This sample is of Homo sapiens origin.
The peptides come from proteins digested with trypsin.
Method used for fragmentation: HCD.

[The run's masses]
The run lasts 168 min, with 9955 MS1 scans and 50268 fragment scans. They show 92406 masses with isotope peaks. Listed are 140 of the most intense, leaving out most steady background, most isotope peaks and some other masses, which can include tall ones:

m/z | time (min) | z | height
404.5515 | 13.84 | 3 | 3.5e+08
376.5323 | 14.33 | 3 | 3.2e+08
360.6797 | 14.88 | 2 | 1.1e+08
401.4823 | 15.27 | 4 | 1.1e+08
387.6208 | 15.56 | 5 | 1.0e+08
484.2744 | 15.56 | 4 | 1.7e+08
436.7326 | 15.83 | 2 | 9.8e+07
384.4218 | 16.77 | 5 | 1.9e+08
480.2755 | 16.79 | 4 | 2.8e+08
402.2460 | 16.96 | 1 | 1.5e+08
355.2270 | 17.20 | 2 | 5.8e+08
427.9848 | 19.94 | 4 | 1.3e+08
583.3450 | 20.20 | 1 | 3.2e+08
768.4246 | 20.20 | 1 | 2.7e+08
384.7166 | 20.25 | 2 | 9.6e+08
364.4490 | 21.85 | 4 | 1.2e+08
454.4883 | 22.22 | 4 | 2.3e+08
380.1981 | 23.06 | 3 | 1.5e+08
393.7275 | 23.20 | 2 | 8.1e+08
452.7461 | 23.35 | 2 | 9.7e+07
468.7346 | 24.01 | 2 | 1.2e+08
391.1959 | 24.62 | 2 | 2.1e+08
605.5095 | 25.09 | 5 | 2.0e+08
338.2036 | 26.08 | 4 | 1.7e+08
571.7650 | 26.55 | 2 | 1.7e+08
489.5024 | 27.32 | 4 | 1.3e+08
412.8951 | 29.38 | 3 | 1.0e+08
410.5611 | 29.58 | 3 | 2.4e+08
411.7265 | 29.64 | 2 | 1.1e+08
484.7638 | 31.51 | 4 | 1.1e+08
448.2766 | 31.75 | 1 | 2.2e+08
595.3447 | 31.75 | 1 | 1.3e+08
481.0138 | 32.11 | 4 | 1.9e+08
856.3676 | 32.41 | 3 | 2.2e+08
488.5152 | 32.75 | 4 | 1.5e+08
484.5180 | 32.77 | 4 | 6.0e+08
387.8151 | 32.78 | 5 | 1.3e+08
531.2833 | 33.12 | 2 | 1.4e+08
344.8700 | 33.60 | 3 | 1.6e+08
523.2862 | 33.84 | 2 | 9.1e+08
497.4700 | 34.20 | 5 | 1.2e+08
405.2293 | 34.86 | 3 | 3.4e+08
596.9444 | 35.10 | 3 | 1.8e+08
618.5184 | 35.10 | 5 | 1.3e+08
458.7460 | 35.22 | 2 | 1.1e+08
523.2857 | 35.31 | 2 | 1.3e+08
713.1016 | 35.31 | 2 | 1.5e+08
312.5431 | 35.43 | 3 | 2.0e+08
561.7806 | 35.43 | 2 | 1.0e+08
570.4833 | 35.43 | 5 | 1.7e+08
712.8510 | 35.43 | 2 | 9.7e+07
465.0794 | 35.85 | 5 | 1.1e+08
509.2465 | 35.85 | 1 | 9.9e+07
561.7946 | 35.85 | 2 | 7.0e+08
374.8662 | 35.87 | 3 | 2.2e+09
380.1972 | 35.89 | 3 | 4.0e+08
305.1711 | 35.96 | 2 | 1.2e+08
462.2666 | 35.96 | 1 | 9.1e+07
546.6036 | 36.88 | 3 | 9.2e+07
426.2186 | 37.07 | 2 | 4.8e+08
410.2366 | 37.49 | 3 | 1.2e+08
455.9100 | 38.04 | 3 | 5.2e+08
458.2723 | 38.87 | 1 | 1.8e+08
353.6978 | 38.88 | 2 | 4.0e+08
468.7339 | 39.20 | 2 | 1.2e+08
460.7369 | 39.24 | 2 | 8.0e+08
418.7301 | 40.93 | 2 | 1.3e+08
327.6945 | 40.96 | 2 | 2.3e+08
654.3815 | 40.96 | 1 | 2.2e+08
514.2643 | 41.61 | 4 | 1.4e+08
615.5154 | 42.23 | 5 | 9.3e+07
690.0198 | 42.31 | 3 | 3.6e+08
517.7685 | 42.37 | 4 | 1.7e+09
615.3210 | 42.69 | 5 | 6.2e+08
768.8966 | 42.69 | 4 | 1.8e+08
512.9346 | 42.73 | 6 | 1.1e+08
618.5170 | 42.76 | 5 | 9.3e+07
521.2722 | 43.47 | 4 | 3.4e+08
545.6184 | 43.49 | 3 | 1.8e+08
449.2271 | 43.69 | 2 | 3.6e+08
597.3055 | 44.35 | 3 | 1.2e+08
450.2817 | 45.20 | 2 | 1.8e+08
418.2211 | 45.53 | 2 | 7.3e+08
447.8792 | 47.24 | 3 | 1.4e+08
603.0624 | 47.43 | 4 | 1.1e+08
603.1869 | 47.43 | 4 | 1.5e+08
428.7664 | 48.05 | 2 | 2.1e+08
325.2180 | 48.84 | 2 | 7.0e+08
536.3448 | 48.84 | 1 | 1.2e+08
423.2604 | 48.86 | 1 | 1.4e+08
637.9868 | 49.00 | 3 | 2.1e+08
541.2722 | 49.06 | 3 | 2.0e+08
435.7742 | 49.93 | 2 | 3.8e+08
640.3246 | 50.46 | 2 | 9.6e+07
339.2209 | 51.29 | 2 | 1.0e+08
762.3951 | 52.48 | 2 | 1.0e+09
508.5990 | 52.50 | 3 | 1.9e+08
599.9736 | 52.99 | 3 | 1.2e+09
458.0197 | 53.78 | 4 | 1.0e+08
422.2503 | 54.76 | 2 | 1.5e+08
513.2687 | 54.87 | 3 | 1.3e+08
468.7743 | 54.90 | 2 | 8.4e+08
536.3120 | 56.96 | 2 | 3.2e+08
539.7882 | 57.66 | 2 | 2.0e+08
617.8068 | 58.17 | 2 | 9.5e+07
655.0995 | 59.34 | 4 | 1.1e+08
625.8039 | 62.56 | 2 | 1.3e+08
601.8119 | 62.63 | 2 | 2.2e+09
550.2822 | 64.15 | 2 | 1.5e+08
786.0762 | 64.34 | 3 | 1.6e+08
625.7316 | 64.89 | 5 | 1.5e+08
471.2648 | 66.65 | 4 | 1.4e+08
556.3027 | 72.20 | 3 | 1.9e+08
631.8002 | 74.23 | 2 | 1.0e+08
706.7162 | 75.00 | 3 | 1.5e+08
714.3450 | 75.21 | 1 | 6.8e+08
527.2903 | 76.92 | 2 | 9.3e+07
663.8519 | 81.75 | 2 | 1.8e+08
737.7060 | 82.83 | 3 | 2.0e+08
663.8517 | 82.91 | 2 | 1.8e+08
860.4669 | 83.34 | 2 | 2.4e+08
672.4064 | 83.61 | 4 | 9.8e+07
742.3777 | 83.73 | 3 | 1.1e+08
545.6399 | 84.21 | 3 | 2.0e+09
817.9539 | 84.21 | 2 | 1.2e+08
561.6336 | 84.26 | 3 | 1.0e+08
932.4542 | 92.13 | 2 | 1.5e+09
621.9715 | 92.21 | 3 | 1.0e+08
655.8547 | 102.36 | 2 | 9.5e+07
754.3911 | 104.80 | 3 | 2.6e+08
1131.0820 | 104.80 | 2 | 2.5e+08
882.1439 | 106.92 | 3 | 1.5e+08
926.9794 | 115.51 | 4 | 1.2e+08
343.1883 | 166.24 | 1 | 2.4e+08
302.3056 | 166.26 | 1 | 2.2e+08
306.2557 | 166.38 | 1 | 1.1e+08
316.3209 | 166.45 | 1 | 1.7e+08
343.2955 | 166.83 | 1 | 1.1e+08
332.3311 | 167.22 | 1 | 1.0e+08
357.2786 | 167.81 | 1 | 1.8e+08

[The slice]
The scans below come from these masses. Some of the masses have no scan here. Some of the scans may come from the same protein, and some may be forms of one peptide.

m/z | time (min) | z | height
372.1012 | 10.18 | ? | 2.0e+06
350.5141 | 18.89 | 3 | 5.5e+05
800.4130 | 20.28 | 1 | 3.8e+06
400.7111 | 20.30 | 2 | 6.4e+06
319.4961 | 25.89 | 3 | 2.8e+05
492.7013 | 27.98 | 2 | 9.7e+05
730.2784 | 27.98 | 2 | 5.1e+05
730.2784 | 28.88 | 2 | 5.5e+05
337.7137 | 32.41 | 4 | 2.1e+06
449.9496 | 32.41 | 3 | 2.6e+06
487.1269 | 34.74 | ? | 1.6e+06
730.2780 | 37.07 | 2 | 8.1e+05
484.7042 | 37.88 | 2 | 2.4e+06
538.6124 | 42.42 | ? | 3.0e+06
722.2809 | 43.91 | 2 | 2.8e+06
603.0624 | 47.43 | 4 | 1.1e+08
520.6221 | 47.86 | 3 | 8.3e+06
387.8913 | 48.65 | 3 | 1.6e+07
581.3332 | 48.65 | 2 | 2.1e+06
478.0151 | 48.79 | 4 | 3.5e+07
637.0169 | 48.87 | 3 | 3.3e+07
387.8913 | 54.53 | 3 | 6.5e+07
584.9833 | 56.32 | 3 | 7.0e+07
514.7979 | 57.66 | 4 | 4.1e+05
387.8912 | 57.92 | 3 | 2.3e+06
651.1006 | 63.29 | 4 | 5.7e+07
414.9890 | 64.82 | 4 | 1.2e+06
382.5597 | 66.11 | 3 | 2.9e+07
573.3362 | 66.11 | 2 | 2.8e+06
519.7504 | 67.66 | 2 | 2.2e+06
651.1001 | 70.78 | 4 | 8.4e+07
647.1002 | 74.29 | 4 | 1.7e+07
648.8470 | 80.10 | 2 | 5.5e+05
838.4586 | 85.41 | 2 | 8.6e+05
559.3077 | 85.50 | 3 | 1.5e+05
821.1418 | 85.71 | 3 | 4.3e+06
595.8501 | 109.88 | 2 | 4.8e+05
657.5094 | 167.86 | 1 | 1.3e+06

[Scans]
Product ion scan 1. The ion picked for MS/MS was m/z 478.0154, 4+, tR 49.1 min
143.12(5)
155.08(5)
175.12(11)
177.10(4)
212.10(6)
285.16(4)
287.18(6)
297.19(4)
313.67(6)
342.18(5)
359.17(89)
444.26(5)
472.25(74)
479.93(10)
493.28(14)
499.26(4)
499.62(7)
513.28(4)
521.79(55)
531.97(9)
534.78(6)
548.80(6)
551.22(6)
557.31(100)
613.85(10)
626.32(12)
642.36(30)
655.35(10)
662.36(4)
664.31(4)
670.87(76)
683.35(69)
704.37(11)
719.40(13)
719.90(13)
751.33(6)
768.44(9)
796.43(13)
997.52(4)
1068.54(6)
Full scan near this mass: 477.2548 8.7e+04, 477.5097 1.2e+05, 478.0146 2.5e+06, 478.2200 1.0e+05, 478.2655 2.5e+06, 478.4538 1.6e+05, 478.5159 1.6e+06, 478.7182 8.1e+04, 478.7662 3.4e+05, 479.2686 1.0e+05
Hits:
- RSDLPGGLAGPR(me2)GGLNTSR: 85%
Protein: Isoform 2 of Myocyte-specific enhancer factor 2B (MEF2B, Q02080-2) (or a close relative)
Peak annotations:
| m/z | ion |
|---|---|
| 557.31 | y(11)²⁺ |
| 359.17 | b(3) |
| 670.87 | y(14)²⁺ |
| 472.25 | b(4) |
| 683.35 | b(7) |
| 521.79 | y(10)²⁺ |
| 642.36 | y(13)²⁺ |
| 493.28 | y(9)²⁺ |
| 719.90 | y(15)²⁺+i |
| 796.43 | b(8) |
| 719.40 | y(15)²⁺ |
| 626.32 | b(6) |
| 704.37 | y(7) |
| 175.12 | y(1) |
| 479.93 | y(15)³⁺ |
| 655.35 | a(7) |
| 613.85 | y(12)²⁺ |
| 768.44 | a(8) |
| 548.80 | y(11)-NH3²⁺ |
| 212.10 | PGG internal |
| 313.67 | b(6)²⁺ |
| 155.08 | PG internal |
| 342.18 | b(7)²⁺ |
| 444.26 | a(4) |
| 662.36 | y(14)-NH3²⁺ |
| 513.28 | y(10)-NH3²⁺ |
| 285.16 | b(5)²⁺ |

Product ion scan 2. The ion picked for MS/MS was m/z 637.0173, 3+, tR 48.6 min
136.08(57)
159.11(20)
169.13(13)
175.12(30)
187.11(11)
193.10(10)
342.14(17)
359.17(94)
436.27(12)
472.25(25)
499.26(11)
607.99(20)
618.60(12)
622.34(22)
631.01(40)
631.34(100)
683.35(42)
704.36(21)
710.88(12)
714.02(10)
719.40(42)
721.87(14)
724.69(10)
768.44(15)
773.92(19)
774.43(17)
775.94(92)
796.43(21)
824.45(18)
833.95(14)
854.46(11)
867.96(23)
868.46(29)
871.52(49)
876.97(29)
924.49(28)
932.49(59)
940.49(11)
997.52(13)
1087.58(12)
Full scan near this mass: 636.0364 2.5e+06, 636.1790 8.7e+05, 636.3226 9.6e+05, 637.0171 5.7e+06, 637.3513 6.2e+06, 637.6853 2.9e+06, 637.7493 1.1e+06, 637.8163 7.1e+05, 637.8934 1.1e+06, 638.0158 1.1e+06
Same neutral mass as scan 1, in a different charge state. Shared peaks include that scan's b(3), b(4), b(7), b(8), y(1), y(7) and y(15)²⁺.
Hits:
- RSDLPGGLAGPR(me2)GGLNTSR: 85%
Protein: Isoform 2 of Myocyte-specific enhancer factor 2B (MEF2B, Q02080-2) (or a close relative)
Peak annotations:
| m/z | ion |
|---|---|
| 631.34 | prec-NH3³⁺ |
| 359.17 | b(3) |
| 775.94 | y(16)²⁺ |
| 719.40 | y(15)²⁺ |
| 683.35 | b(7) |
| 631.01 | prec-H2O³⁺ |
| 175.12 | y(1) |
| 868.46 | y(18)-NH3²⁺ |
| 876.97 | y(18)²⁺ |
| 924.49 | b(10) |
| 472.25 | b(4) |
| 867.96 | b(18)²⁺ |
| 796.43 | b(8) |
| 704.36 | y(7) |
| 773.92 | b(16)²⁺ |
| 824.45 | b(17)²⁺ |
| 342.14 | b(3)-NH3 |
| 768.44 | a(8) |

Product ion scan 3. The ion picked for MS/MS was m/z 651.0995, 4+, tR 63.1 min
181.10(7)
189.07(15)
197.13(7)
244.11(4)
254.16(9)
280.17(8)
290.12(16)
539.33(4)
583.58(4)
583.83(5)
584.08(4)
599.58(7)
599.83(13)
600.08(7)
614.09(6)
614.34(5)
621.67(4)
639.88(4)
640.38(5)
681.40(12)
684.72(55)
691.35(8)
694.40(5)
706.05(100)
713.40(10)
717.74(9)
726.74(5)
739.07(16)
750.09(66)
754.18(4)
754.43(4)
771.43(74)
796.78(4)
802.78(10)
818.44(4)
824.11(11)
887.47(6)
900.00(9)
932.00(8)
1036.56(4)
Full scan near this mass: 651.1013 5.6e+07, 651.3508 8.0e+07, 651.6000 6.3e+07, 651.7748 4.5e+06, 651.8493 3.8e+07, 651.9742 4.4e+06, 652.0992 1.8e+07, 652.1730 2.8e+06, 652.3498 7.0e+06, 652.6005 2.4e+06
Hits:
- MGTPVPRPPQDM(ox)GQIGVR(me2)TPLGPR: 35%
Protein: Splicing factor 3B subunit 2 (SF3B2, Q13435), if the peptide is right
Peak annotations:
| m/z | ion |
|---|---|
| 706.05 | y(19)³⁺ |
| 771.43 | y(21)³⁺ |
| 739.07 | y(20)³⁺ |
| 290.12 | b(3) |
| 189.07 | b(2) |
| 681.40 | y(13)-CH4SO²⁺ |
| 824.11 | y(23)³⁺ |
| 713.40 | y(13)²⁺ |
| 900.00 | y(17)-CH4SO²⁺ |
| 254.16 | y(2)-H2O |
| 691.35 | PRPPQD internal |
| 932.00 | y(17)²⁺ |
| 197.13 | PV internal |
| 640.38 | y(6) |
| 639.88 | y(12)²⁺ |
| 539.33 | y(5) |
| 621.67 | y(17)³⁺ |

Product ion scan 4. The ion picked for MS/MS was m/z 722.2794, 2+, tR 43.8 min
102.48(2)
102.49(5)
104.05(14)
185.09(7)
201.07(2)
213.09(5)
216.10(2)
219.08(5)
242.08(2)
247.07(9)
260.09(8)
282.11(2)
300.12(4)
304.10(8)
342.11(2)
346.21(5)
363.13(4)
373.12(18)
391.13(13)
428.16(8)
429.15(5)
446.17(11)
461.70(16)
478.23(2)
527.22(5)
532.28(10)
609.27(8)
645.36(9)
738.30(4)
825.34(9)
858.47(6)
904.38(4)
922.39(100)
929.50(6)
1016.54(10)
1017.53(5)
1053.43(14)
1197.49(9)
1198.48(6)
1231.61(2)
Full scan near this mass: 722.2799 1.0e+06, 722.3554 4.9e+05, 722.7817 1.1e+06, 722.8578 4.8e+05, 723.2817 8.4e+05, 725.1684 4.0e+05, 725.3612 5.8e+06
Hits:
- MDGSMPSEMESSR: 99%
Protein: Melanoma inhibitory activity protein 2 (MIA2, Q96PC5) (or a close relative)
Peak annotations:
| m/z | ion |
|---|---|
| 922.39 | y(8) |
| 373.12 | b(4)-H2O |
| 461.70 | y(8)²⁺ |
| 1053.43 | y(9) |
| 104.05 | imm. M |
| 391.13 | b(4) |
| 247.07 | b(2) |
| 1197.49 | y(11) |
| 825.34 | y(7) |
| 609.27 | y(5) |
| 304.10 | b(3) |
| 260.09 | DGS internal |
| 185.09 | PS internal |
| 527.22 | y(9)²⁺ |
| 219.08 | a(2) |
| 363.13 | a(4) |
| 738.30 | y(6) |
| 904.38 | y(8)-H2O |
| 478.23 | y(4) |
| 242.08 | DGS-H2O internal |

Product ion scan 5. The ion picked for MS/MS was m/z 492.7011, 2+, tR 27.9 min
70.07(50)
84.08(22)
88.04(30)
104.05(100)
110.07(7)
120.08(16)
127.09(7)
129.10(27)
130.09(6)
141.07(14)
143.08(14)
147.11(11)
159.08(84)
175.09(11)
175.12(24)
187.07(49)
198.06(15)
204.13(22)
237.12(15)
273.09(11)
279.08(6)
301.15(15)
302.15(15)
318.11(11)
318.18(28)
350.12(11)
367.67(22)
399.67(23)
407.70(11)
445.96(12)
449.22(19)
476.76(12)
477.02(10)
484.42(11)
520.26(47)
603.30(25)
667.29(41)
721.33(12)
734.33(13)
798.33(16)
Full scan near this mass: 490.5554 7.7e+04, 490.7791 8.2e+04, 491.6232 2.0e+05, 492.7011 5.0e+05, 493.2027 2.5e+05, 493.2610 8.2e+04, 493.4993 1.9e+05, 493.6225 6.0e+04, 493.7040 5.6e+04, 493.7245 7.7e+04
Hits:
- DAMM(ox)AMNGK: 99%
Protein: Cold-inducible RNA-binding protein (CIRBP, Q14011)
Peak annotations:
| m/z | ion |
|---|---|
| 104.05 | imm. M |
| 159.08 | a(2) |
| 187.07 | b(2) |
| 520.26 | y(5) |
| 667.29 | y(6) |
| 88.04 | a(1) |
| 318.18 | y(3) |
| 129.10 | y(1)-H2O |
| 603.30 | y(6)-CH4SO |
| 399.67 | y(7)²⁺ |
| 84.08 | imm. K-NH3 |
| 204.13 | y(2) |
| 367.67 | y(7)-CH4SO²⁺ |
| 449.22 | y(4) |
| 798.33 | y(7) |
| 301.15 | y(3)-NH3 |
| 318.11 | b(3) |
| 147.11 | y(1) |
| 350.12 | AMM(ox) internal |
| 279.08 | MM(ox) internal |
| 130.09 | y(1)-NH3 |

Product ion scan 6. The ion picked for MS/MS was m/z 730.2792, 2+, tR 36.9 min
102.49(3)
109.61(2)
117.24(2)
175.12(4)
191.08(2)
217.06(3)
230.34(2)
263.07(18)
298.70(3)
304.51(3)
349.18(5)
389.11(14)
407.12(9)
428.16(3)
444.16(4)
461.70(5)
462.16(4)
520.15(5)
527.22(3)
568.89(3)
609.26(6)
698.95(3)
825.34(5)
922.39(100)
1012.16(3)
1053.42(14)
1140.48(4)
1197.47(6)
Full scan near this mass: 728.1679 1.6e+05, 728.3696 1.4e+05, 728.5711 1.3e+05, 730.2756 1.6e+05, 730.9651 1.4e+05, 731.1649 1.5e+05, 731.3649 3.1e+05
Compared with scan 4, the neutral mass is about 16.00 Da heavier. Shared peaks include scan 4's y(5), y(7), y(8), y(8)²⁺, y(9), y(9)²⁺ and y(11). Moved by the same mass: that scan's b(2) to 263.07, b(4) to 407.12.
Hits:
- M(ox)DGSMPSEMESSR: 99%
Protein: Melanoma inhibitory activity protein 2 (MIA2, Q96PC5) (or a close relative)
Peak annotations:
| m/z | ion |
|---|---|
| 922.39 | y(8) |
| 263.07 | b(2) |
| 1053.42 | y(9) |
| 389.11 | b(4)-H2O |
| 407.12 | b(4) |
| 609.26 | y(5) |
| 1197.47 | y(11) |
| 461.70 | y(8)²⁺ |
| 520.15 | b(5)-H2O |
| 349.18 | y(3) |
| 825.34 | y(7) |
| 175.12 | y(1) |
| 1140.48 | y(10) |
| 527.22 | y(9)²⁺ |

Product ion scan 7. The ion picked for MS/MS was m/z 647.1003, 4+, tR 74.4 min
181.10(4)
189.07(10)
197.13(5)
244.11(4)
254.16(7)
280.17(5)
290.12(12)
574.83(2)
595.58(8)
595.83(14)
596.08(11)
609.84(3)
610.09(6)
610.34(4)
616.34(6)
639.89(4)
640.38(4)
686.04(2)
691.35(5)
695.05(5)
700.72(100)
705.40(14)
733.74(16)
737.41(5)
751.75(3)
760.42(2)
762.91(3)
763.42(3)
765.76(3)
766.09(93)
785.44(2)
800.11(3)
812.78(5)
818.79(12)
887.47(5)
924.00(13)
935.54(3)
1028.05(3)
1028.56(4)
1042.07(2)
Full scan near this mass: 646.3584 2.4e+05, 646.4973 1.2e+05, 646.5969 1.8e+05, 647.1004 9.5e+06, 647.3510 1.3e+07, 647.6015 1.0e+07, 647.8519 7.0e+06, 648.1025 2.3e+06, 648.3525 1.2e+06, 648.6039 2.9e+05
Hits:
- MGTPVPRPPQDMGQIGVR(me2)TPLGPR: 30%
Protein: Splicing factor 3B subunit 2 (SF3B2, Q13435), if the peptide is right
Peak annotations:
| m/z | ion |
|---|---|
| 700.72 | y(19)³⁺ |
| 766.09 | y(21)³⁺ |
| 733.74 | y(20)³⁺ |
| 705.40 | y(13)²⁺ |
| 924.00 | y(17)²⁺ |
| 290.12 | b(3) |
| 818.79 | y(23)³⁺ |
| 189.07 | b(2) |
| 254.16 | y(2)-H2O |
| 616.34 | y(17)³⁺ |
| 691.35 | PRPPQD internal |
| 197.13 | PV internal |
| 640.38 | y(12)²⁺+i |
| 639.89 | y(12)²⁺ |
| 763.42 | y(14)²⁺+i |
| 762.91 | y(14)²⁺ |
| 1042.07 | y(19)-NH3²⁺ |
| 574.83 | y(21)⁴⁺ |

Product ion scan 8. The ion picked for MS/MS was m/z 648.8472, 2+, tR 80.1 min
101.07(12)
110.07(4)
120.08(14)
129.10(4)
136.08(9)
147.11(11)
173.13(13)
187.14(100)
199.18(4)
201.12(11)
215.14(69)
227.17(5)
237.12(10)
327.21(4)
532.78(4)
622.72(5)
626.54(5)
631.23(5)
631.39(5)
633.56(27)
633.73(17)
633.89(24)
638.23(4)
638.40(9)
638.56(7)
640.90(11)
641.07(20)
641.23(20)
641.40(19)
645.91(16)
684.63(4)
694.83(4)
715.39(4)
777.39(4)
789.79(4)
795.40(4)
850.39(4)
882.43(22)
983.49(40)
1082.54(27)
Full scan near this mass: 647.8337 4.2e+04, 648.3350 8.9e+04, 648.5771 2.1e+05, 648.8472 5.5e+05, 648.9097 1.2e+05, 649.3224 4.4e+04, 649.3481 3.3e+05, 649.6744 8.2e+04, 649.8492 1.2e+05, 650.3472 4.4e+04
Hits:
- TLVTSC(cam)FLVEK: 99%
Protein: Signal transducer and activator of transcription 6 (STAT6, P42226)
Peak annotations:
| m/z | ion |
|---|---|
| 187.14 | a(2) |
| 215.14 | b(2) |
| 983.49 | y(8) |
| 1082.54 | y(9) |
| 882.43 | y(7) |
| 120.08 | imm. F |
| 173.13 | VT-CO internal |
| 147.11 | y(1) |
| 201.12 | VT internal |
| 795.40 | y(6) |
| 129.10 | y(1)-H2O |
| 532.78 | y(9)-H2O²⁺ |
| 777.39 | y(6)-H2O |

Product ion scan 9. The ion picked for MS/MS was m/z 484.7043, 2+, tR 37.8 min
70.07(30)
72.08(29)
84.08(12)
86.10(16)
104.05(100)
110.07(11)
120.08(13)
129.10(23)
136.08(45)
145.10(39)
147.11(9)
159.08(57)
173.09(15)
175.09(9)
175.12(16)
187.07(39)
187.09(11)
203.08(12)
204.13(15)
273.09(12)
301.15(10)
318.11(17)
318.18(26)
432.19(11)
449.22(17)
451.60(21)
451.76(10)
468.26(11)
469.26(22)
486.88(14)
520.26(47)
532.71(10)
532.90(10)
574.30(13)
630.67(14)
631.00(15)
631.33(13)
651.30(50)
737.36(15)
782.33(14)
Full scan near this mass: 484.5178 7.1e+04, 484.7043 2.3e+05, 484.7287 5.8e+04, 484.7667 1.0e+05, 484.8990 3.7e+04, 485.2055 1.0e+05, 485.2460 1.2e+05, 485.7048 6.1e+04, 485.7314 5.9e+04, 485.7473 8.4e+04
Relative to scan 5, the neutral mass is about 15.99 Da lighter. Recurring here: that scan's b(2), b(3), y(1), y(2), y(3), y(4) and y(5). Moved by the same mass: that scan's y(6) to 651.30, y(7) to 782.33.
Hits:
- DAMMAMNGK: 99%
Protein: Cold-inducible RNA-binding protein (CIRBP, Q14011)
Peak annotations:
| m/z | ion |
|---|---|
| 104.05 | imm. M |
| 159.08 | a(2) |
| 651.30 | y(6) |
| 520.26 | y(5) |
| 187.07 | b(2) |
| 318.18 | y(3) |
| 129.10 | y(1)-H2O |
| 318.11 | b(3) |
| 449.22 | y(4) |
| 204.13 | y(2) |
| 782.33 | y(7) |
| 84.08 | imm. K-NH3 |
| 203.08 | AM internal |
| 432.19 | y(4)-NH3 |
| 301.15 | y(3)-NH3 |
| 175.09 | AM-CO internal |
| 147.11 | y(1) |

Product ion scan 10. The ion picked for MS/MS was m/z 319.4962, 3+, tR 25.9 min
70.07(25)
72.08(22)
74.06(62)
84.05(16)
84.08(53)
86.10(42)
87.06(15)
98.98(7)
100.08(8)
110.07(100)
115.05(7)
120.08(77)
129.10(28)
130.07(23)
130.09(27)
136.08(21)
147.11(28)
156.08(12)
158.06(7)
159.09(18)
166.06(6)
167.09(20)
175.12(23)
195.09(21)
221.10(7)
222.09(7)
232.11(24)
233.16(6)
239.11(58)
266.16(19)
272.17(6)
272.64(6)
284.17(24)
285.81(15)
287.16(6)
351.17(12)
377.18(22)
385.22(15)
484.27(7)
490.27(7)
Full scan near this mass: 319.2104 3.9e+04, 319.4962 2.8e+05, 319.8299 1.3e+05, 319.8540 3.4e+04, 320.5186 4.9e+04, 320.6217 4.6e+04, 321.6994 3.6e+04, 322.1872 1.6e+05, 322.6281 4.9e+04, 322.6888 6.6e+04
Hits:
- THWFTHK: 85%
Protein: Ankyrin repeat and MYND domain-containing protein 2 (ANKMY2, Q8IV38)
Peak annotations:
| m/z | ion |
|---|---|
| 110.07 | imm. H |
| 120.08 | imm. F |
| 74.06 | y(1)²⁺ |
| 239.11 | b(2) |
| 84.08 | imm. K-NH3 |
| 129.10 | y(1)-H2O |
| 147.11 | y(1) |
| 130.09 | y(1)-NH3 |
| 284.17 | y(2) |
| 266.16 | y(2)-H2O |
| 159.09 | imm. W |
| 385.22 | y(3) |
| 285.81 | y(6)³⁺ |
| 351.17 | y(5)-NH3²⁺ |
| 221.10 | b(2)-H2O |

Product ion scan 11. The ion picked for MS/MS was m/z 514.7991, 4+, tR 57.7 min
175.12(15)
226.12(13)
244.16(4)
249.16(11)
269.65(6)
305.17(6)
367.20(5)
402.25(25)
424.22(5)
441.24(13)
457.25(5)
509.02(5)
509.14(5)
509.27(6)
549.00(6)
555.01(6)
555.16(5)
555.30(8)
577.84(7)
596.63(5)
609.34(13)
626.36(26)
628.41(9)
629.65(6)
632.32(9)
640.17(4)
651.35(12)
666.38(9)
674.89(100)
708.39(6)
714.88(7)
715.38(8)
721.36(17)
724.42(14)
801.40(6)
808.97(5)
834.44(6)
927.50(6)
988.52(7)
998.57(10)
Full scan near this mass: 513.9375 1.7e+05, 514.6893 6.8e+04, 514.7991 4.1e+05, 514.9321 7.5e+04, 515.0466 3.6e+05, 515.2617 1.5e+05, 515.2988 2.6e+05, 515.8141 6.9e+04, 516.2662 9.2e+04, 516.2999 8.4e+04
Hits:
- SKPQPAVPPRPSADLILNR: 99%
Protein: Neutrophil cytosol factor 1 (NCF1, P14598) (or a close relative)
Peak annotations:
| m/z | ion |
|---|---|
| 674.89 | y(12)²⁺ |
| 626.36 | y(11)²⁺ |
| 402.25 | y(3) |
| 175.12 | y(1) |
| 724.42 | y(13)²⁺ |
| 441.24 | b(4) |
| 226.12 | PQ internal |
| 609.34 | b(6) |
| 998.57 | y(9) |
| 628.41 | y(5) |
| 666.38 | y(12)-NH3²⁺ |
| 715.38 | b(14)²⁺+i |
| 714.88 | b(14)²⁺ |
| 577.84 | y(10)²⁺ |
| 269.65 | b(5)²⁺ |
| 305.17 | b(6)²⁺ |
| 708.39 | b(7) |
| 424.22 | b(4)-NH3 |

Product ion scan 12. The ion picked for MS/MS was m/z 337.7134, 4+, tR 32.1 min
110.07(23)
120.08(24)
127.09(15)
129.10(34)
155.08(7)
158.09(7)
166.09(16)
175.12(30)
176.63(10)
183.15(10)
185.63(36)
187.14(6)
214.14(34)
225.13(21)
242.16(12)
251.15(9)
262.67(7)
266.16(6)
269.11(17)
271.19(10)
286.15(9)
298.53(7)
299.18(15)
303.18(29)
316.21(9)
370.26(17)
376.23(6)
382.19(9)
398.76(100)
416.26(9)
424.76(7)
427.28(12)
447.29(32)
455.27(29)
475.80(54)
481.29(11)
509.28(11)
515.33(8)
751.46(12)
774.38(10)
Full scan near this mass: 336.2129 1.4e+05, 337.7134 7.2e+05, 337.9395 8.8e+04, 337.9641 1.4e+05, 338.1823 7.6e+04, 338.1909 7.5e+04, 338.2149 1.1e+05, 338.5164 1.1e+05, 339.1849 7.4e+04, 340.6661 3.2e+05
Hits:
- GR(me2)GVGPPR(me2)GALVR: 90%
Protein: KH domain-containing, RNA-binding, signal transduction-associated protein 1 (KHDRBS1, Q07666)
Peak annotations:
| m/z | ion |
|---|---|
| 398.76 | y(7)²⁺ |
| 475.80 | y(9)²⁺ |
| 447.29 | y(8)²⁺ |
| 175.12 | y(1) |
| 455.27 | b(5) |
| 225.13 | b(2)-NH3 |
| 127.09 | GP-CO internal |
| 299.18 | b(3) |
| 242.16 | b(2) |
| 427.28 | a(5) |
| 481.29 | b(10)²⁺ |
| 271.19 | a(3) |
| 515.33 | y(5) |
| 298.53 | y(8)³⁺ |
| 158.09 | y(1)-NH3 |
| 155.08 | GP internal |

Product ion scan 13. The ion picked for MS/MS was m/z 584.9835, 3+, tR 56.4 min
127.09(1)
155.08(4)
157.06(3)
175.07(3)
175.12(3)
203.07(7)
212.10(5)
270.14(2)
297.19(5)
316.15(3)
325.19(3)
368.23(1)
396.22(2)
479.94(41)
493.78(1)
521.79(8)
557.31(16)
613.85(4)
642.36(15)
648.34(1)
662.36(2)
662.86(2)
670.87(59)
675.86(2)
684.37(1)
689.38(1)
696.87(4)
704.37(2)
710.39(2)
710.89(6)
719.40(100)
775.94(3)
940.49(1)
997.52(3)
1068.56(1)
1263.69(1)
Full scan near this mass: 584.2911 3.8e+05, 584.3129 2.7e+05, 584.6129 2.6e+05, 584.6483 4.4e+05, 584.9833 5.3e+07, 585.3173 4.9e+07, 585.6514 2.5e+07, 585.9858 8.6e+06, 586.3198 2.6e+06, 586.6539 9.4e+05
Relative to scan 2, this peptide measures about 156.10 Da lighter. Recurring here: that scan's y(1), y(7), y(15)²⁺ and y(16)²⁺. Moved by the same mass: scan 2's b(3) to 203.07 (b(2) here), b(4) to 316.15 (b(3) here).
Hits:
- SDLPGGLAGPR(me2)GGLNTSR: 80%
Protein: Isoform 2 of Myocyte-specific enhancer factor 2B (MEF2B, Q02080-2) (or a close relative), if the peptide is right
Peak annotations:
| m/z | ion |
|---|---|
| 719.40 | y(15)²⁺ |
| 670.87 | y(14)²⁺ |
| 479.94 | y(15)³⁺ |
| 557.31 | y(11)²⁺ |
| 642.36 | y(13)²⁺ |
| 521.79 | y(10)²⁺ |
| 203.07 | b(2) |
| 710.89 | y(15)-NH3²⁺ |
| 212.10 | PGG internal |
| 613.85 | y(12)²⁺ |
| 155.08 | PG internal |
| 325.19 | LPGG internal |
| 175.07 | a(2) |
| 175.12 | y(1) |
| 775.94 | y(16)²⁺ |
| 316.15 | b(3) |
| 710.39 | y(15)-H2O²⁺ |
| 704.37 | y(7) |
| 662.86 | y(14)-NH3²⁺+i |
| 662.36 | y(14)-NH3²⁺ |
| 396.22 | PGGLA internal |
| 127.09 | PG-CO internal |

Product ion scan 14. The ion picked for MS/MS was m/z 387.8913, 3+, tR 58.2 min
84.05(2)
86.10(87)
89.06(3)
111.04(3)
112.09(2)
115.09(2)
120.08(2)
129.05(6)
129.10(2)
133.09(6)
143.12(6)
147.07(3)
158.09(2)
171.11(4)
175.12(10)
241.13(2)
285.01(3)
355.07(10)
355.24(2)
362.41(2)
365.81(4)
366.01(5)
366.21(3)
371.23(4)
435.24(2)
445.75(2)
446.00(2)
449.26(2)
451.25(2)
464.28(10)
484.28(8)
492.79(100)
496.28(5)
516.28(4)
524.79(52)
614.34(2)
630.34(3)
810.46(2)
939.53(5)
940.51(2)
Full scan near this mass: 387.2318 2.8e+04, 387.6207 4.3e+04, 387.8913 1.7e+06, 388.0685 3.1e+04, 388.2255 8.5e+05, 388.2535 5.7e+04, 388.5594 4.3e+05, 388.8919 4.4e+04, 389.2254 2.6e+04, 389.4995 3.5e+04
Hits:
- IGLR(me2)MQLM(ox)R: 80%
Protein: Transcription factor EB (TFEB, P19484), if the peptide is right
Peak annotations:
| m/z | ion |
|---|---|
| 492.79 | y(8)-CH4SO²⁺ |
| 86.10 | imm. L/I |
| 524.79 | y(8)²⁺ |
| 175.12 | y(1) |
| 464.28 | y(7)-CH4SO²⁺ |
| 143.12 | a(2) |
| 496.28 | y(7)²⁺ |
| 171.11 | b(2) |
| 516.28 | y(8)-NH3²⁺ |
| 630.34 | y(5)-CH4SO |
| 112.09 | imm. R-NH3 |
| 158.09 | y(1)-NH3 |
| 355.24 | GLR(me2) internal |
| 84.05 | imm. Q-NH3 |
| 435.24 | y(3) |

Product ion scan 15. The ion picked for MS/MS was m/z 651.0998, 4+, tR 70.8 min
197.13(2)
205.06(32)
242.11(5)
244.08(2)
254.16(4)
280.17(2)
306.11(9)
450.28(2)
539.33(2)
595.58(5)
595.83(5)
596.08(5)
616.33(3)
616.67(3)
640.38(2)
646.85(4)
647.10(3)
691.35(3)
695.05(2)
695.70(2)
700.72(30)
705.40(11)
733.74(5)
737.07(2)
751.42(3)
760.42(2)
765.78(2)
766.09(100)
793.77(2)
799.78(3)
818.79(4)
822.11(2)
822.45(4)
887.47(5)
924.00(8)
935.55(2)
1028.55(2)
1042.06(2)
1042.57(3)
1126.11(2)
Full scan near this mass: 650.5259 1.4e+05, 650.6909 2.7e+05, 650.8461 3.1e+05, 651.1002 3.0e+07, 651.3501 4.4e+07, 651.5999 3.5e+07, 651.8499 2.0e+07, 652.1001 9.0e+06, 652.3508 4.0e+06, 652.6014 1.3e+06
Hits:
- M(ox)GTPVPRPPQDMGQIGVR(me2)TPLGPR: 30%
Protein: Splicing factor 3B subunit 2 (SF3B2, Q13435), if the peptide is right
Peak annotations:
| m/z | ion |
|---|---|
| 766.09 | y(21)³⁺ |
| 205.06 | b(2) |
| 700.72 | y(19)³⁺ |
| 705.40 | y(13)²⁺ |
| 306.11 | b(3) |
| 924.00 | y(17)²⁺ |
| 242.11 | b(3)-CH4SO |
| 733.74 | y(20)³⁺ |
| 646.85 | prec-NH3⁴⁺ |
| 818.79 | y(23)³⁺ |
| 254.16 | y(2)-H2O |
| 799.78 | y(22)³⁺ |
| 1042.57 | y(19)-NH3²⁺+i |
| 647.10 | prec-NH3⁴⁺+i |
| 616.67 | y(17)³⁺+i |
| 691.35 | PRPPQD internal |
| 616.33 | y(17)³⁺ |
| 640.38 | y(6) |
| 539.33 | y(5) |
| 197.13 | PV internal |
| 450.28 | PVPR internal |
| 1042.06 | y(19)-NH3²⁺ |

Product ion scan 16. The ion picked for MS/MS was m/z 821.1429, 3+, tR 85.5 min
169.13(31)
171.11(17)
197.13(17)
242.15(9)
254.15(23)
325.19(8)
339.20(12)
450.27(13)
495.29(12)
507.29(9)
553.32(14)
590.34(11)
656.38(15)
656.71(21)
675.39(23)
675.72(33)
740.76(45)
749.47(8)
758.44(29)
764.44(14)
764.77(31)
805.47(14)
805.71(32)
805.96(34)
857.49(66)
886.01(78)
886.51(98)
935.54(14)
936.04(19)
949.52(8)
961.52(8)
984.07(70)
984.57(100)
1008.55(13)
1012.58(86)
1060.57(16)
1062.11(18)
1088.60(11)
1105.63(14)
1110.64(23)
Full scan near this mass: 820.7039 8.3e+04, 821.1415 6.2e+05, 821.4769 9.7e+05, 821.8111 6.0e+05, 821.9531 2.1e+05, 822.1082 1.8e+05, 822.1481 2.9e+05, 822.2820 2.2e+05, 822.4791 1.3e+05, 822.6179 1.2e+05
Hits:
- VAAPVGPVGPTPTVLPMGAPVPR(me2)PR: 30%
Protein: Splicing factor 3B subunit 2 (SF3B2, Q13435), if the peptide is right
Peak annotations:
| m/z | ion |
|---|---|
| 984.57 | y(19)²⁺+i |
| 886.51 | y(17)²⁺+i |
| 1012.58 | y(20)²⁺ |
| 886.01 | y(17)²⁺ |
| 984.07 | y(19)²⁺ |
| 857.49 | y(16)²⁺ |
| 740.76 | y(22)³⁺ |
| 764.77 | y(23)³⁺+i |
| 169.13 | PV-CO internal |
| 758.44 | y(14)²⁺ |
| 1110.64 | y(22)²⁺ |
| 254.15 | PVG internal |
| 936.04 | y(18)²⁺+i |
| 1062.11 | y(21)²⁺ |
| 197.13 | PV internal |
| 171.11 | b(2) |
| 935.54 | y(18)²⁺ |
| 553.32 | y(10)²⁺ |
| 764.44 | y(23)³⁺ |
| 1105.63 | y(10) |
| 450.27 | PVGPV internal |
| 339.20 | b(4) |
| 495.29 | b(6) |
| 1088.60 | y(10)-NH3 |
| 507.29 | PVGPVG internal |
| 242.15 | b(3) |
| 325.19 | APVG internal |

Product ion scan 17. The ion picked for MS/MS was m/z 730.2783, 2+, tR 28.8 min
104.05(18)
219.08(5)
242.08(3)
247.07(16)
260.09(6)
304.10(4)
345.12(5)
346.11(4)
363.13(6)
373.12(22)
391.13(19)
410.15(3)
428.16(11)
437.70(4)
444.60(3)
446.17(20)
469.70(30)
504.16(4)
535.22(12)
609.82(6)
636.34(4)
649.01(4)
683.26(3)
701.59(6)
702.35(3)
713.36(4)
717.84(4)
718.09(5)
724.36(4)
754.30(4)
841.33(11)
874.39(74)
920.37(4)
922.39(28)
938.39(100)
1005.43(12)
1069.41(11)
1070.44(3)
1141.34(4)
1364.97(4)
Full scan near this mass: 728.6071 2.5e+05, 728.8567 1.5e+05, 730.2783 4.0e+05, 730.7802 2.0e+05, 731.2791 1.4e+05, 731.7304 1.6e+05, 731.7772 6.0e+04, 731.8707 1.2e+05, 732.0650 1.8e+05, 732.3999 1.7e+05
Relative to scan 4, this peptide measures about 16.00 Da heavier. Recurring here: that scan's b(2), b(3) and b(4). Moved by the same mass, divided by the ion's charge: that scan's y(6) to 754.30, y(7) to 841.33, y(8) to 938.39, y(8)²⁺ to 469.70, y(9)²⁺ to 535.22.
Hits:
- MDGSMPSEM(ox)ESSR: 99%
Protein: Melanoma inhibitory activity protein 2 (MIA2, Q96PC5) (or a close relative)
Peak annotations:
| m/z | ion |
|---|---|
| 938.39 | y(8) |
| 874.39 | y(8)-CH4SO |
| 469.70 | y(8)²⁺ |
| 373.12 | b(4)-H2O |
| 391.13 | b(4) |
| 104.05 | imm. M |
| 247.07 | b(2) |
| 535.22 | y(9)²⁺ |
| 1005.43 | y(9)-CH4SO |
| 841.33 | y(7) |
| 260.09 | DGS internal |
| 363.13 | a(4) |
| 219.08 | a(2) |
| 437.70 | y(8)-CH4SO²⁺ |
| 920.37 | y(8)-H2O |
| 504.16 | b(5)-H2O |
| 754.30 | y(6) |
| 304.10 | b(3) |

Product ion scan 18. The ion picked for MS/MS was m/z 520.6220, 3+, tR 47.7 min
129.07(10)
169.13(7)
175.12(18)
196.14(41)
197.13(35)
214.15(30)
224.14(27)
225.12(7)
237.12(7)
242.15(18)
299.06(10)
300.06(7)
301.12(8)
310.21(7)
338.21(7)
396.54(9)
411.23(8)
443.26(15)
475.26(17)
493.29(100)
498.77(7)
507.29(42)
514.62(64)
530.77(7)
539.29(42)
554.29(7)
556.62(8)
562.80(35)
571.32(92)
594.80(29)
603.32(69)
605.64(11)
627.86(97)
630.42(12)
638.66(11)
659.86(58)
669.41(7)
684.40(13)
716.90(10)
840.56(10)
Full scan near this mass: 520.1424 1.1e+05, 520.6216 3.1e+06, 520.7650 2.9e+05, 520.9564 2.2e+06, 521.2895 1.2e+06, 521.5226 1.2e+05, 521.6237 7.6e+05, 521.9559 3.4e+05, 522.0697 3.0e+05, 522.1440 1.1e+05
Hits:
- QLIQQQR(me2)AM(ox)LMR: 55%
- QLIQQQR(me2)AMLM(ox)R: 30%
Same sequence; the site is what is uncertain.
Protein: Nuclear receptor coactivator 1 (NCOA1, Q15788)
Peak annotations for the first candidate:
| m/z | ion |
|---|---|
| 627.86 | b(10)²⁺ |
| 571.32 | b(9)²⁺ |
| 603.32 | y(9)²⁺ |
| 514.62 | prec-H2O³⁺ |
| 659.86 | y(10)²⁺ |
| 507.29 | y(8)-CH4SO²⁺ |
| 539.29 | y(8)²⁺ |
| 562.80 | b(9)-NH3²⁺ |
| 214.15 | a(2) |
| 594.80 | y(9)-NH3²⁺ |
| 224.14 | b(2)-H2O |
| 242.15 | b(2) |
| 175.12 | y(1) |
| 475.26 | y(7)²⁺ |
| 443.26 | y(7)-CH4SO²⁺ |
| 411.23 | y(6)²⁺ |
| 338.21 | b(3)-NH3 |
| 530.77 | y(8)-NH3²⁺ |
| 225.12 | b(2)-NH3 |

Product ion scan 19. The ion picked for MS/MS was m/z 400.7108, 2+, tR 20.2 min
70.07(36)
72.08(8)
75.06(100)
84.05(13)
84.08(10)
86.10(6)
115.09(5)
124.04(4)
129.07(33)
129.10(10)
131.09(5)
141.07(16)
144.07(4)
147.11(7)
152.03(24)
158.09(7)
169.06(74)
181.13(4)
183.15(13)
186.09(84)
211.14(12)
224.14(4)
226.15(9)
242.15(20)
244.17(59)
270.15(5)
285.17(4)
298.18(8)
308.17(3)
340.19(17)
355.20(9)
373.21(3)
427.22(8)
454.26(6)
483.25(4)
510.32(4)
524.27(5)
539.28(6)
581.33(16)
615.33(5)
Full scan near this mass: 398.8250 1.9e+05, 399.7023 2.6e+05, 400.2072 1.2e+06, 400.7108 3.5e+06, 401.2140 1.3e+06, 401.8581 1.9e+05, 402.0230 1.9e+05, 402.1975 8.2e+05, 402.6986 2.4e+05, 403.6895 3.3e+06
Hits:
- AGGELEPK: 95%
Protein: Signal transducer and activator of transcription 6 (STAT6, P42226)
Peak annotations:
| m/z | ion |
|---|---|
| 186.09 | b(3) |
| 244.17 | y(2) |
| 70.07 | imm. P |
| 129.07 | b(2) |
| 340.19 | LEP internal |
| 84.05 | imm. E-H2O |
| 129.10 | y(1)-H2O |
| 84.08 | imm. K-NH3 |
| 355.20 | y(3)-H2O |
| 226.15 | y(2)-H2O |
| 147.11 | y(1) |
| 158.09 | a(3) |
| 86.10 | imm. L/I |
| 615.33 | y(5) |
| 373.21 | y(3) |
| 308.17 | y(5)²⁺ |

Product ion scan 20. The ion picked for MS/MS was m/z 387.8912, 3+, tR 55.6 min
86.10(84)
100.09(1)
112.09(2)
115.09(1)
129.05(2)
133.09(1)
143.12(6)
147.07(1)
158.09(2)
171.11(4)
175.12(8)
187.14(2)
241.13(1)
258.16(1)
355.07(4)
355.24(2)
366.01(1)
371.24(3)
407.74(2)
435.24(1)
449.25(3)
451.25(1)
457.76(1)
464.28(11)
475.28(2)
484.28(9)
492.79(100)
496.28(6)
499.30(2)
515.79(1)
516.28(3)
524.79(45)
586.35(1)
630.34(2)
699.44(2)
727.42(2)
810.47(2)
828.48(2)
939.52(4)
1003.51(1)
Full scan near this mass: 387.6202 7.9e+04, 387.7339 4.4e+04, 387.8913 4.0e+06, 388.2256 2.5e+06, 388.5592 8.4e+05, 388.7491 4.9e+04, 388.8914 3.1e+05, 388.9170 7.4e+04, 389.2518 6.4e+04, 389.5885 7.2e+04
Hits:
- IGLR(me2)MQLM(ox)R: 80%
Protein: Transcription factor EB (TFEB, P19484), if the peptide is right
Peak annotations:
| m/z | ion |
|---|---|
| 492.79 | y(8)-CH4SO²⁺ |
| 86.10 | imm. L/I |
| 524.79 | y(8)²⁺ |
| 464.28 | y(7)-CH4SO²⁺ |
| 175.12 | y(1) |
| 143.12 | a(2) |
| 496.28 | y(7)²⁺ |
| 171.11 | b(2) |
| 516.28 | y(8)-NH3²⁺ |
| 630.34 | y(5)-CH4SO |
| 727.42 | b(6) |
| 699.44 | a(6) |
| 355.24 | GLR(me2) internal |
| 158.09 | y(1)-NH3 |
| 112.09 | imm. R-NH3 |
| 499.30 | y(4)-CH4SO |
| 258.16 | y(2)-CH4SO |
| 435.24 | y(3) |

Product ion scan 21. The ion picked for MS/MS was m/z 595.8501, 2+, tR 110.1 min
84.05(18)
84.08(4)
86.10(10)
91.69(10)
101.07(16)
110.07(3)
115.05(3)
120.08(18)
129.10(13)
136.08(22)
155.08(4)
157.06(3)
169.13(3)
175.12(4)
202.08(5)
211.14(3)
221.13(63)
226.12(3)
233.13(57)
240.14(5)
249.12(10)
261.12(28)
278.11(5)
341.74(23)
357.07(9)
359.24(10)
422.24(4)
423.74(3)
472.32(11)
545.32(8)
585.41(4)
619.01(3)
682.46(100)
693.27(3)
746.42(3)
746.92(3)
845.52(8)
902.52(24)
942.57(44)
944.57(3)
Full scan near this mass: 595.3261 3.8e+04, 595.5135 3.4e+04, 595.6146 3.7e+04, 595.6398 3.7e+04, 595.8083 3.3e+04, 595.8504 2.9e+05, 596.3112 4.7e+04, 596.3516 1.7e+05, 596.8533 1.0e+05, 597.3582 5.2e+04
Hits:
- TFPYPLLLAR: 99%
Protein: Isoform 2 of Myocyte-specific enhancer factor 2B (MEF2B, Q02080-2)
Peak annotations:
| m/z | ion |
|---|---|
| 682.46 | y(6) |
| 221.13 | a(2) |
| 233.13 | PY-CO internal |
| 942.57 | y(8) |
| 261.12 | PY internal |
| 341.74 | y(6)²⁺ |
| 136.08 | imm. Y |
| 120.08 | imm. F |
| 472.32 | y(4) |
| 359.24 | y(3) |
| 86.10 | imm. L/I |
| 249.12 | b(2) |
| 845.52 | y(7) |
| 585.41 | y(5) |
| 175.12 | y(1) |
| 211.14 | PL internal |

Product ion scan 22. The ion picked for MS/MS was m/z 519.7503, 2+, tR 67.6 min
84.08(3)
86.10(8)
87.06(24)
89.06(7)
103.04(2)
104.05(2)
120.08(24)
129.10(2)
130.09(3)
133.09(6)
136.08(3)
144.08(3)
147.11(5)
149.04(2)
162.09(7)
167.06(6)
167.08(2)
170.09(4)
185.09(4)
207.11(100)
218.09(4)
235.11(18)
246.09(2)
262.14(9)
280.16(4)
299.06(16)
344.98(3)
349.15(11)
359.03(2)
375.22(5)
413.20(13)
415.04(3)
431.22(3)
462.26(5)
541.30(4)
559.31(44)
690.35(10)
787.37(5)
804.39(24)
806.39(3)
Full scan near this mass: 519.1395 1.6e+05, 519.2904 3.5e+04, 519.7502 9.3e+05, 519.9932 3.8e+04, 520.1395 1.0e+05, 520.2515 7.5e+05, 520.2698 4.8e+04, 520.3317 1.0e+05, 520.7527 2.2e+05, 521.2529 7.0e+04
Hits:
- SFNMPSLDK: 99%
Protein: Melanoma inhibitory activity protein 2 (MIA2, Q96PC5) (or a close relative)
Peak annotations:
| m/z | ion |
|---|---|
| 207.11 | a(2) |
| 559.31 | y(5) |
| 804.39 | y(7) |
| 87.06 | imm. N |
| 120.08 | imm. F |
| 235.11 | b(2) |
| 413.20 | PSLD internal |
| 349.15 | b(3) |
| 690.35 | y(6) |
| 262.14 | y(2) |
| 86.10 | imm. L/I |
| 462.26 | y(4) |
| 147.11 | y(1) |
| 787.37 | y(7)-NH3 |
| 375.22 | y(3) |
| 541.30 | y(5)-H2O |
| 185.09 | PS internal |
| 218.09 | NM-CO internal |
| 84.08 | imm. K-NH3 |
| 130.09 | y(1)-NH3 |
| 129.10 | y(1)-H2O |
| 246.09 | NM internal |
| 104.05 | imm. M |
| 167.08 | PS-H2O internal |

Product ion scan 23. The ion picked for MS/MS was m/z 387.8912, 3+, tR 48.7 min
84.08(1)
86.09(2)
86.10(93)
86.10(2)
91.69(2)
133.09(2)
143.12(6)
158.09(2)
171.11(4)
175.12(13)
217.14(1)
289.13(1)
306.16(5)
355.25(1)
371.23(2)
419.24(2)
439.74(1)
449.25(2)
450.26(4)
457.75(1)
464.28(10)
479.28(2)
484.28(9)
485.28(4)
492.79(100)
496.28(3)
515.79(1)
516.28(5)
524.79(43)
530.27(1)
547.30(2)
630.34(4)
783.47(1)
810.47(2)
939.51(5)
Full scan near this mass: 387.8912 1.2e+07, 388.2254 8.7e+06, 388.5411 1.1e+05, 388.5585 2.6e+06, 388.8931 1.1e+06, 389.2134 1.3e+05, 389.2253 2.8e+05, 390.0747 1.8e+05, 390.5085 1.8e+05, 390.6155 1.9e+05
Hits:
- IGLR(me2)M(ox)QLMR: 90%
Protein: Transcription factor EB (TFEB, P19484)
Peak annotations:
| m/z | ion |
|---|---|
| 492.79 | y(8)-CH4SO²⁺ |
| 86.10 | imm. L/I |
| 524.79 | y(8)²⁺ |
| 175.12 | y(1) |
| 464.28 | y(7)-CH4SO²⁺ |
| 143.12 | a(2) |
| 306.16 | y(2) |
| 516.28 | y(8)-NH3²⁺ |
| 485.28 | b(8)-H2O²⁺ |
| 630.34 | y(5)-CH4SO |
| 171.11 | b(2) |
| 496.28 | y(7)²⁺ |
| 419.24 | y(3) |
| 547.30 | y(4) |
| 158.09 | y(1)-NH3 |
| 289.13 | y(2)-NH3 |
| 439.74 | y(6)²⁺ |
| 530.27 | y(4)-NH3 |
| 355.25 | GLR(me2) internal |

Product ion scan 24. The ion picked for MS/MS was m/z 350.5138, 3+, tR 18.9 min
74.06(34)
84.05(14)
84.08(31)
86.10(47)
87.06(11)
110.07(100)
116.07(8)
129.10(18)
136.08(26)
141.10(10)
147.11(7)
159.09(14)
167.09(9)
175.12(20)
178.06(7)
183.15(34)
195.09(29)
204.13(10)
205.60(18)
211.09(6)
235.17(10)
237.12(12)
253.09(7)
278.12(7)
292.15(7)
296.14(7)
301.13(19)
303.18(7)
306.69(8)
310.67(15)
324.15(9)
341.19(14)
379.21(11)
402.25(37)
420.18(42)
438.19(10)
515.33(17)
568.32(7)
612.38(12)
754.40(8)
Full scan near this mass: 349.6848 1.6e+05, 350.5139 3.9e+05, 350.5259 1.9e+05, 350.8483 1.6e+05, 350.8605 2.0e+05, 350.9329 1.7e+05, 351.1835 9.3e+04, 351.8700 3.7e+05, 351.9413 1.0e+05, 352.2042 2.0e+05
Hits:
- TGHWLNHGK: 99%
Protein: N(6)-adenosine-methyltransferase catalytic subunit METTL3 (METTL3, Q86U44)
Peak annotations:
| m/z | ion |
|---|---|
| 110.07 | imm. H |
| 86.10 | imm. L/I |
| 74.06 | y(1)²⁺ |
| 84.08 | imm. K-NH3 |
| 129.10 | y(1)-H2O |
| 341.19 | y(3) |
| 159.09 | imm. W |
| 87.06 | imm. N |
| 204.13 | y(2) |
| 754.40 | y(6) |
| 147.11 | y(1) |
| 568.32 | y(5) |
| 296.14 | b(3) |
| 278.12 | b(3)-H2O |

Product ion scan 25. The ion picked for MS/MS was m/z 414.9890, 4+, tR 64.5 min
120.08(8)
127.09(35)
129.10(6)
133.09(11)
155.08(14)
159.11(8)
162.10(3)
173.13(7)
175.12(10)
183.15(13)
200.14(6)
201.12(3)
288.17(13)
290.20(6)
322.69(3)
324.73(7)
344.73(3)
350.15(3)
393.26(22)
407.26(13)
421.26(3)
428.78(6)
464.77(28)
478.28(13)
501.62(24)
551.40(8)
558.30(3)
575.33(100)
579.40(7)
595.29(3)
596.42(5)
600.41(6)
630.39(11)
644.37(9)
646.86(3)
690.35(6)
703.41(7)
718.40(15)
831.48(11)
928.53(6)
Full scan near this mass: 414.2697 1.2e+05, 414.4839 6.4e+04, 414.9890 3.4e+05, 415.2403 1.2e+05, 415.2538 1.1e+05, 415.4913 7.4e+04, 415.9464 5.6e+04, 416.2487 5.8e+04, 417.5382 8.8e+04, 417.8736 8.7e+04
Hits:
- GPPLAR(me2)LPHDPGVFR: 80%
Protein: ETS domain-containing transcription factor ERF (ERF, P50548), if the peptide is right
Peak annotations:
| m/z | ion |
|---|---|
| 575.33 | y(5) |
| 127.09 | a(2) |
| 501.62 | y(13)³⁺ |
| 155.08 | b(2) |
| 288.17 | y(5)²⁺ |
| 478.28 | y(4) |
| 175.12 | y(1) |
| 120.08 | imm. F |
| 579.40 | PLAR(me2)L internal |
| 703.41 | y(12)²⁺ |
| 690.35 | y(6) |
| 350.15 | PHD internal |
| 421.26 | y(3) |
| 646.86 | y(11)²⁺ |
| 558.30 | y(5)-NH3 |

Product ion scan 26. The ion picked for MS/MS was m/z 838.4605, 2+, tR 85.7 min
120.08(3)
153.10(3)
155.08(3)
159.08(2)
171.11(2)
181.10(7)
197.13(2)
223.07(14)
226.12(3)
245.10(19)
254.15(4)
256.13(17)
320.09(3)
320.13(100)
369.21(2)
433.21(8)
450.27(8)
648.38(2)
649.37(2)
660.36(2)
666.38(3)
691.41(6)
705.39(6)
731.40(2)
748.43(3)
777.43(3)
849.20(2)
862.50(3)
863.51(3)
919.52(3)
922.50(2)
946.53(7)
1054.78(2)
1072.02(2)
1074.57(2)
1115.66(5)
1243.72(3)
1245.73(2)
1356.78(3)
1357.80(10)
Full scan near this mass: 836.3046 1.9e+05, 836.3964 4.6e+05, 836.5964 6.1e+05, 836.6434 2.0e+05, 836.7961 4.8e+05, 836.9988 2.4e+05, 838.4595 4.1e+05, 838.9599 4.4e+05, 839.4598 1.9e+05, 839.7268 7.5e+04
Hits:
- VAAPVGPVGPTPTVLPM(ox)G: 90%
Protein: Splicing factor 3B subunit 2 (SF3B2, Q13435)
Peak annotations:
| m/z | ion |
|---|---|
| 320.13 | y(3) |
| 245.10 | PM(ox) internal |
| 256.13 | y(3)-CH4SO |
| 223.07 | y(2) |
| 450.27 | PVGPV internal |
| 433.21 | y(4) |
| 946.53 | b(11) |
| 691.41 | b(8) |
| 254.15 | PVG internal |
| 155.08 | GP internal |
| 1356.78 | b(15) |
| 748.43 | b(9) |
| 666.38 | y(7)-CH4SO |
| 1243.72 | b(14) |
| 153.10 | b(2)-H2O |
| 159.08 | y(2)-CH4SO |
| 197.13 | PV internal |
| 171.11 | b(2) |
| 369.21 | y(4)-CH4SO |

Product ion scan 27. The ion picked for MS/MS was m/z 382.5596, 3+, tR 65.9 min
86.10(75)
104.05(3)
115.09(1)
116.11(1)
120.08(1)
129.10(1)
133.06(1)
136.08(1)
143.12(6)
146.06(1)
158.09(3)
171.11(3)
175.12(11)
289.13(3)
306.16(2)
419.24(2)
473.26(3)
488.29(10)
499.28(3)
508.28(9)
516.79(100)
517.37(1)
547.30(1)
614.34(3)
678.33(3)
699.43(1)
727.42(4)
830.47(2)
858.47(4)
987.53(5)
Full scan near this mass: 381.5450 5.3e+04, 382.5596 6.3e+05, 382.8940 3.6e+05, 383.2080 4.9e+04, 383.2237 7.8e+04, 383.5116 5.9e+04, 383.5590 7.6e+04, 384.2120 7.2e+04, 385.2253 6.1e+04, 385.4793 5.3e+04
Against scan 23, the neutral mass is about 15.99 Da lighter. The peaks in common include scan 23's b(2), y(1), y(2), y(3) and y(4). Shifted by that mass, divided by the ion's charge: that scan's y(7)²⁺ to 488.29, y(8)²⁺ to 516.79.
Hits:
- IGLR(me2)MQLMR: 85%
Protein: Transcription factor EB (TFEB, P19484)
Peak annotations:
| m/z | ion |
|---|---|
| 516.79 | y(8)²⁺ |
| 86.10 | imm. L/I |
| 175.12 | y(1) |
| 488.29 | y(7)²⁺ |
| 508.28 | y(8)-NH3²⁺ |
| 143.12 | a(2) |
| 727.42 | b(6) |
| 104.05 | imm. M |
| 171.11 | b(2) |
| 289.13 | y(2)-NH3 |
| 678.33 | y(5) |
| 158.09 | y(1)-NH3 |
| 306.16 | y(2) |
| 419.24 | y(3) |
| 547.30 | y(4) |
| 699.43 | a(6) |

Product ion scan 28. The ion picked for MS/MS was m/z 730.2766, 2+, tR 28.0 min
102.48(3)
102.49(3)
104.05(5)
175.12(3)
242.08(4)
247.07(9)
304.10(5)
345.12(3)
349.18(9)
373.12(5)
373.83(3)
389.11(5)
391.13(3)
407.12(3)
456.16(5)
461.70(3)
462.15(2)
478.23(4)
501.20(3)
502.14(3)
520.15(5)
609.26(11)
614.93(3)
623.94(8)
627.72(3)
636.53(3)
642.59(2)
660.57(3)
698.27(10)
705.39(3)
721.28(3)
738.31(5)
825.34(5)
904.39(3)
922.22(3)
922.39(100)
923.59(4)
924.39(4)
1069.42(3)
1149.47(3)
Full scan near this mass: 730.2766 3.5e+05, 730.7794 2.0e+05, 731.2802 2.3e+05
The same precursor as scan 17. A modification may sit on another residue here, which would move the fragments between the two sites. The peaks in common include scan 17's b(2), b(3) and b(4).
Hits:
- MDGSM(ox)PSEMESSR: 99%
Protein: Melanoma inhibitory activity protein 2 (MIA2, Q96PC5) (or a close relative)
Peak annotations:
| m/z | ion |
|---|---|
| 922.39 | y(8) |
| 609.26 | y(5) |
| 698.27 | prec-CH4SO²⁺ |
| 349.18 | y(3) |
| 247.07 | b(2) |
| 825.34 | y(7) |
| 104.05 | imm. M |
| 520.15 | b(5)-H2O |
| 373.12 | b(4)-H2O |
| 738.31 | y(6) |
| 304.10 | b(3) |
| 478.23 | y(4) |
| 175.12 | y(1) |
| 721.28 | prec-H2O²⁺ |
| 1069.42 | y(9) |
| 391.13 | b(4) |
| 904.39 | y(8)-H2O |
| 461.70 | y(8)²⁺ |

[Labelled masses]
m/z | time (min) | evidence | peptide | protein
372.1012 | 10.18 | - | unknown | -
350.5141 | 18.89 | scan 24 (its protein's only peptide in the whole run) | TGHWLNHGK | METTL3 (rests on one peptide)
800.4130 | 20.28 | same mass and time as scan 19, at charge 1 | AGGELEPK | STAT6
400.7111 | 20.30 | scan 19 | AGGELEPK | STAT6
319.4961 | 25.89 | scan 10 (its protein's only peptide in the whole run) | THWFTHK | ANKMY2 (rests on one peptide)
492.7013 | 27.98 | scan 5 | DAMM(ox)AMNGK | CIRBP
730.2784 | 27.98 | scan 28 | MDGSM(ox)PSEMESSR | MIA2 (or a close relative)
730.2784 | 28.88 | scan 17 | MDGSMPSEM(ox)ESSR | MIA2 (or a close relative)
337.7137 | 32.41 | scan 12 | GR(me2)GVGPPR(me2)GALVR | KHDRBS1
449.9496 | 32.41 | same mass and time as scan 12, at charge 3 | GR(me2)GVGPPR(me2)GALVR | KHDRBS1
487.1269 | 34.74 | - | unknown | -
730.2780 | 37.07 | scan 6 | M(ox)DGSMPSEMESSR | MIA2 (or a close relative)
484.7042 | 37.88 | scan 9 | DAMMAMNGK | CIRBP
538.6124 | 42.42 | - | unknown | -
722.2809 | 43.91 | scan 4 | MDGSMPSEMESSR | MIA2 (or a close relative)
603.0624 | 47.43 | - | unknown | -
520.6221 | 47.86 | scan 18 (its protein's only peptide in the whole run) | QLIQQQR(me2)AM(ox)LMR (site uncertain) | NCOA1 (rests on one peptide)
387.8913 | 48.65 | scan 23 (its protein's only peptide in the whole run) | IGLR(me2)M(ox)QLMR | TFEB (rests on one peptide)
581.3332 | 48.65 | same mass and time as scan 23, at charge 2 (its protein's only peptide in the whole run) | IGLR(me2)M(ox)QLMR | TFEB (rests on one peptide)
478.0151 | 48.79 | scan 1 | RSDLPGGLAGPR(me2)GGLNTSR | MEF2B (or a close relative)
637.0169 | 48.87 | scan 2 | RSDLPGGLAGPR(me2)GGLNTSR | MEF2B (or a close relative)
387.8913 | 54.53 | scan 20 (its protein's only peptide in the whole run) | IGLR(me2)MQLM(ox)R (uncertain) | TFEB, if the peptide is right (rests on one peptide)
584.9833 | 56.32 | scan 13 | SDLPGGLAGPR(me2)GGLNTSR (uncertain) | MEF2B (or a close relative), if the peptide is right
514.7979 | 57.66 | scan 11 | SKPQPAVPPRPSADLILNR | NCF1 (or a close relative)
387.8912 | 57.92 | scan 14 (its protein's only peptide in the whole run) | IGLR(me2)MQLM(ox)R (uncertain) | TFEB, if the peptide is right (rests on one peptide)
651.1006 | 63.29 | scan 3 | MGTPVPRPPQDM(ox)GQIGVR(me2)TPLGPR (only a guess) | SF3B2, if the peptide is right
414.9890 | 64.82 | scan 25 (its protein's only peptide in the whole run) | GPPLAR(me2)LPHDPGVFR (uncertain) | ERF, if the peptide is right (rests on one peptide)
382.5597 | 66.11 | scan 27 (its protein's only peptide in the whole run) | IGLR(me2)MQLMR | TFEB (rests on one peptide)
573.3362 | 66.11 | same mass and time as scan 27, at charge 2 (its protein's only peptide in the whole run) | IGLR(me2)MQLMR | TFEB (rests on one peptide)
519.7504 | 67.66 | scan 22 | SFNMPSLDK | MIA2 (or a close relative)
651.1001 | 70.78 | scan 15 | M(ox)GTPVPRPPQDMGQIGVR(me2)TPLGPR (only a guess) | SF3B2, if the peptide is right
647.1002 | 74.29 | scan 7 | MGTPVPRPPQDMGQIGVR(me2)TPLGPR (only a guess) | SF3B2, if the peptide is right
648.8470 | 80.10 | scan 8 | TLVTSC(cam)FLVEK | STAT6
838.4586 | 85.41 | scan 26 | VAAPVGPVGPTPTVLPM(ox)G | SF3B2
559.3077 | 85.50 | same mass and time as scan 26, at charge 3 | VAAPVGPVGPTPTVLPM(ox)G | SF3B2
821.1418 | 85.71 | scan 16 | VAAPVGPVGPTPTVLPMGAPVPR(me2)PR (only a guess) | SF3B2, if the peptide is right
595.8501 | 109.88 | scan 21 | TFPYPLLLAR | MEF2B
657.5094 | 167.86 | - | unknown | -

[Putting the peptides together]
- Scans 1, 2 and 21: 2 peptides of Isoform 2 of Myocyte-specific enhancer factor 2B (MEF2B, Q02080-2). These scans cover residues 208-226 and 336-345 of its 368 residues. 1 of the peptides could also come from a close relative. Scan 13 may belong here too.
- Scans 4, 6, 17, 22 and 28: 2 peptides of Melanoma inhibitory activity protein 2 (MIA2, Q96PC5). These scans cover residues 1250-1271 of its 1412 residues. Each could also come from a close relative.
- Scans 8 and 19: 2 peptides of Signal transducer and activator of transcription 6 (STAT6, P42226). These scans cover residues 245-252 and 267-277 of its 847 residues.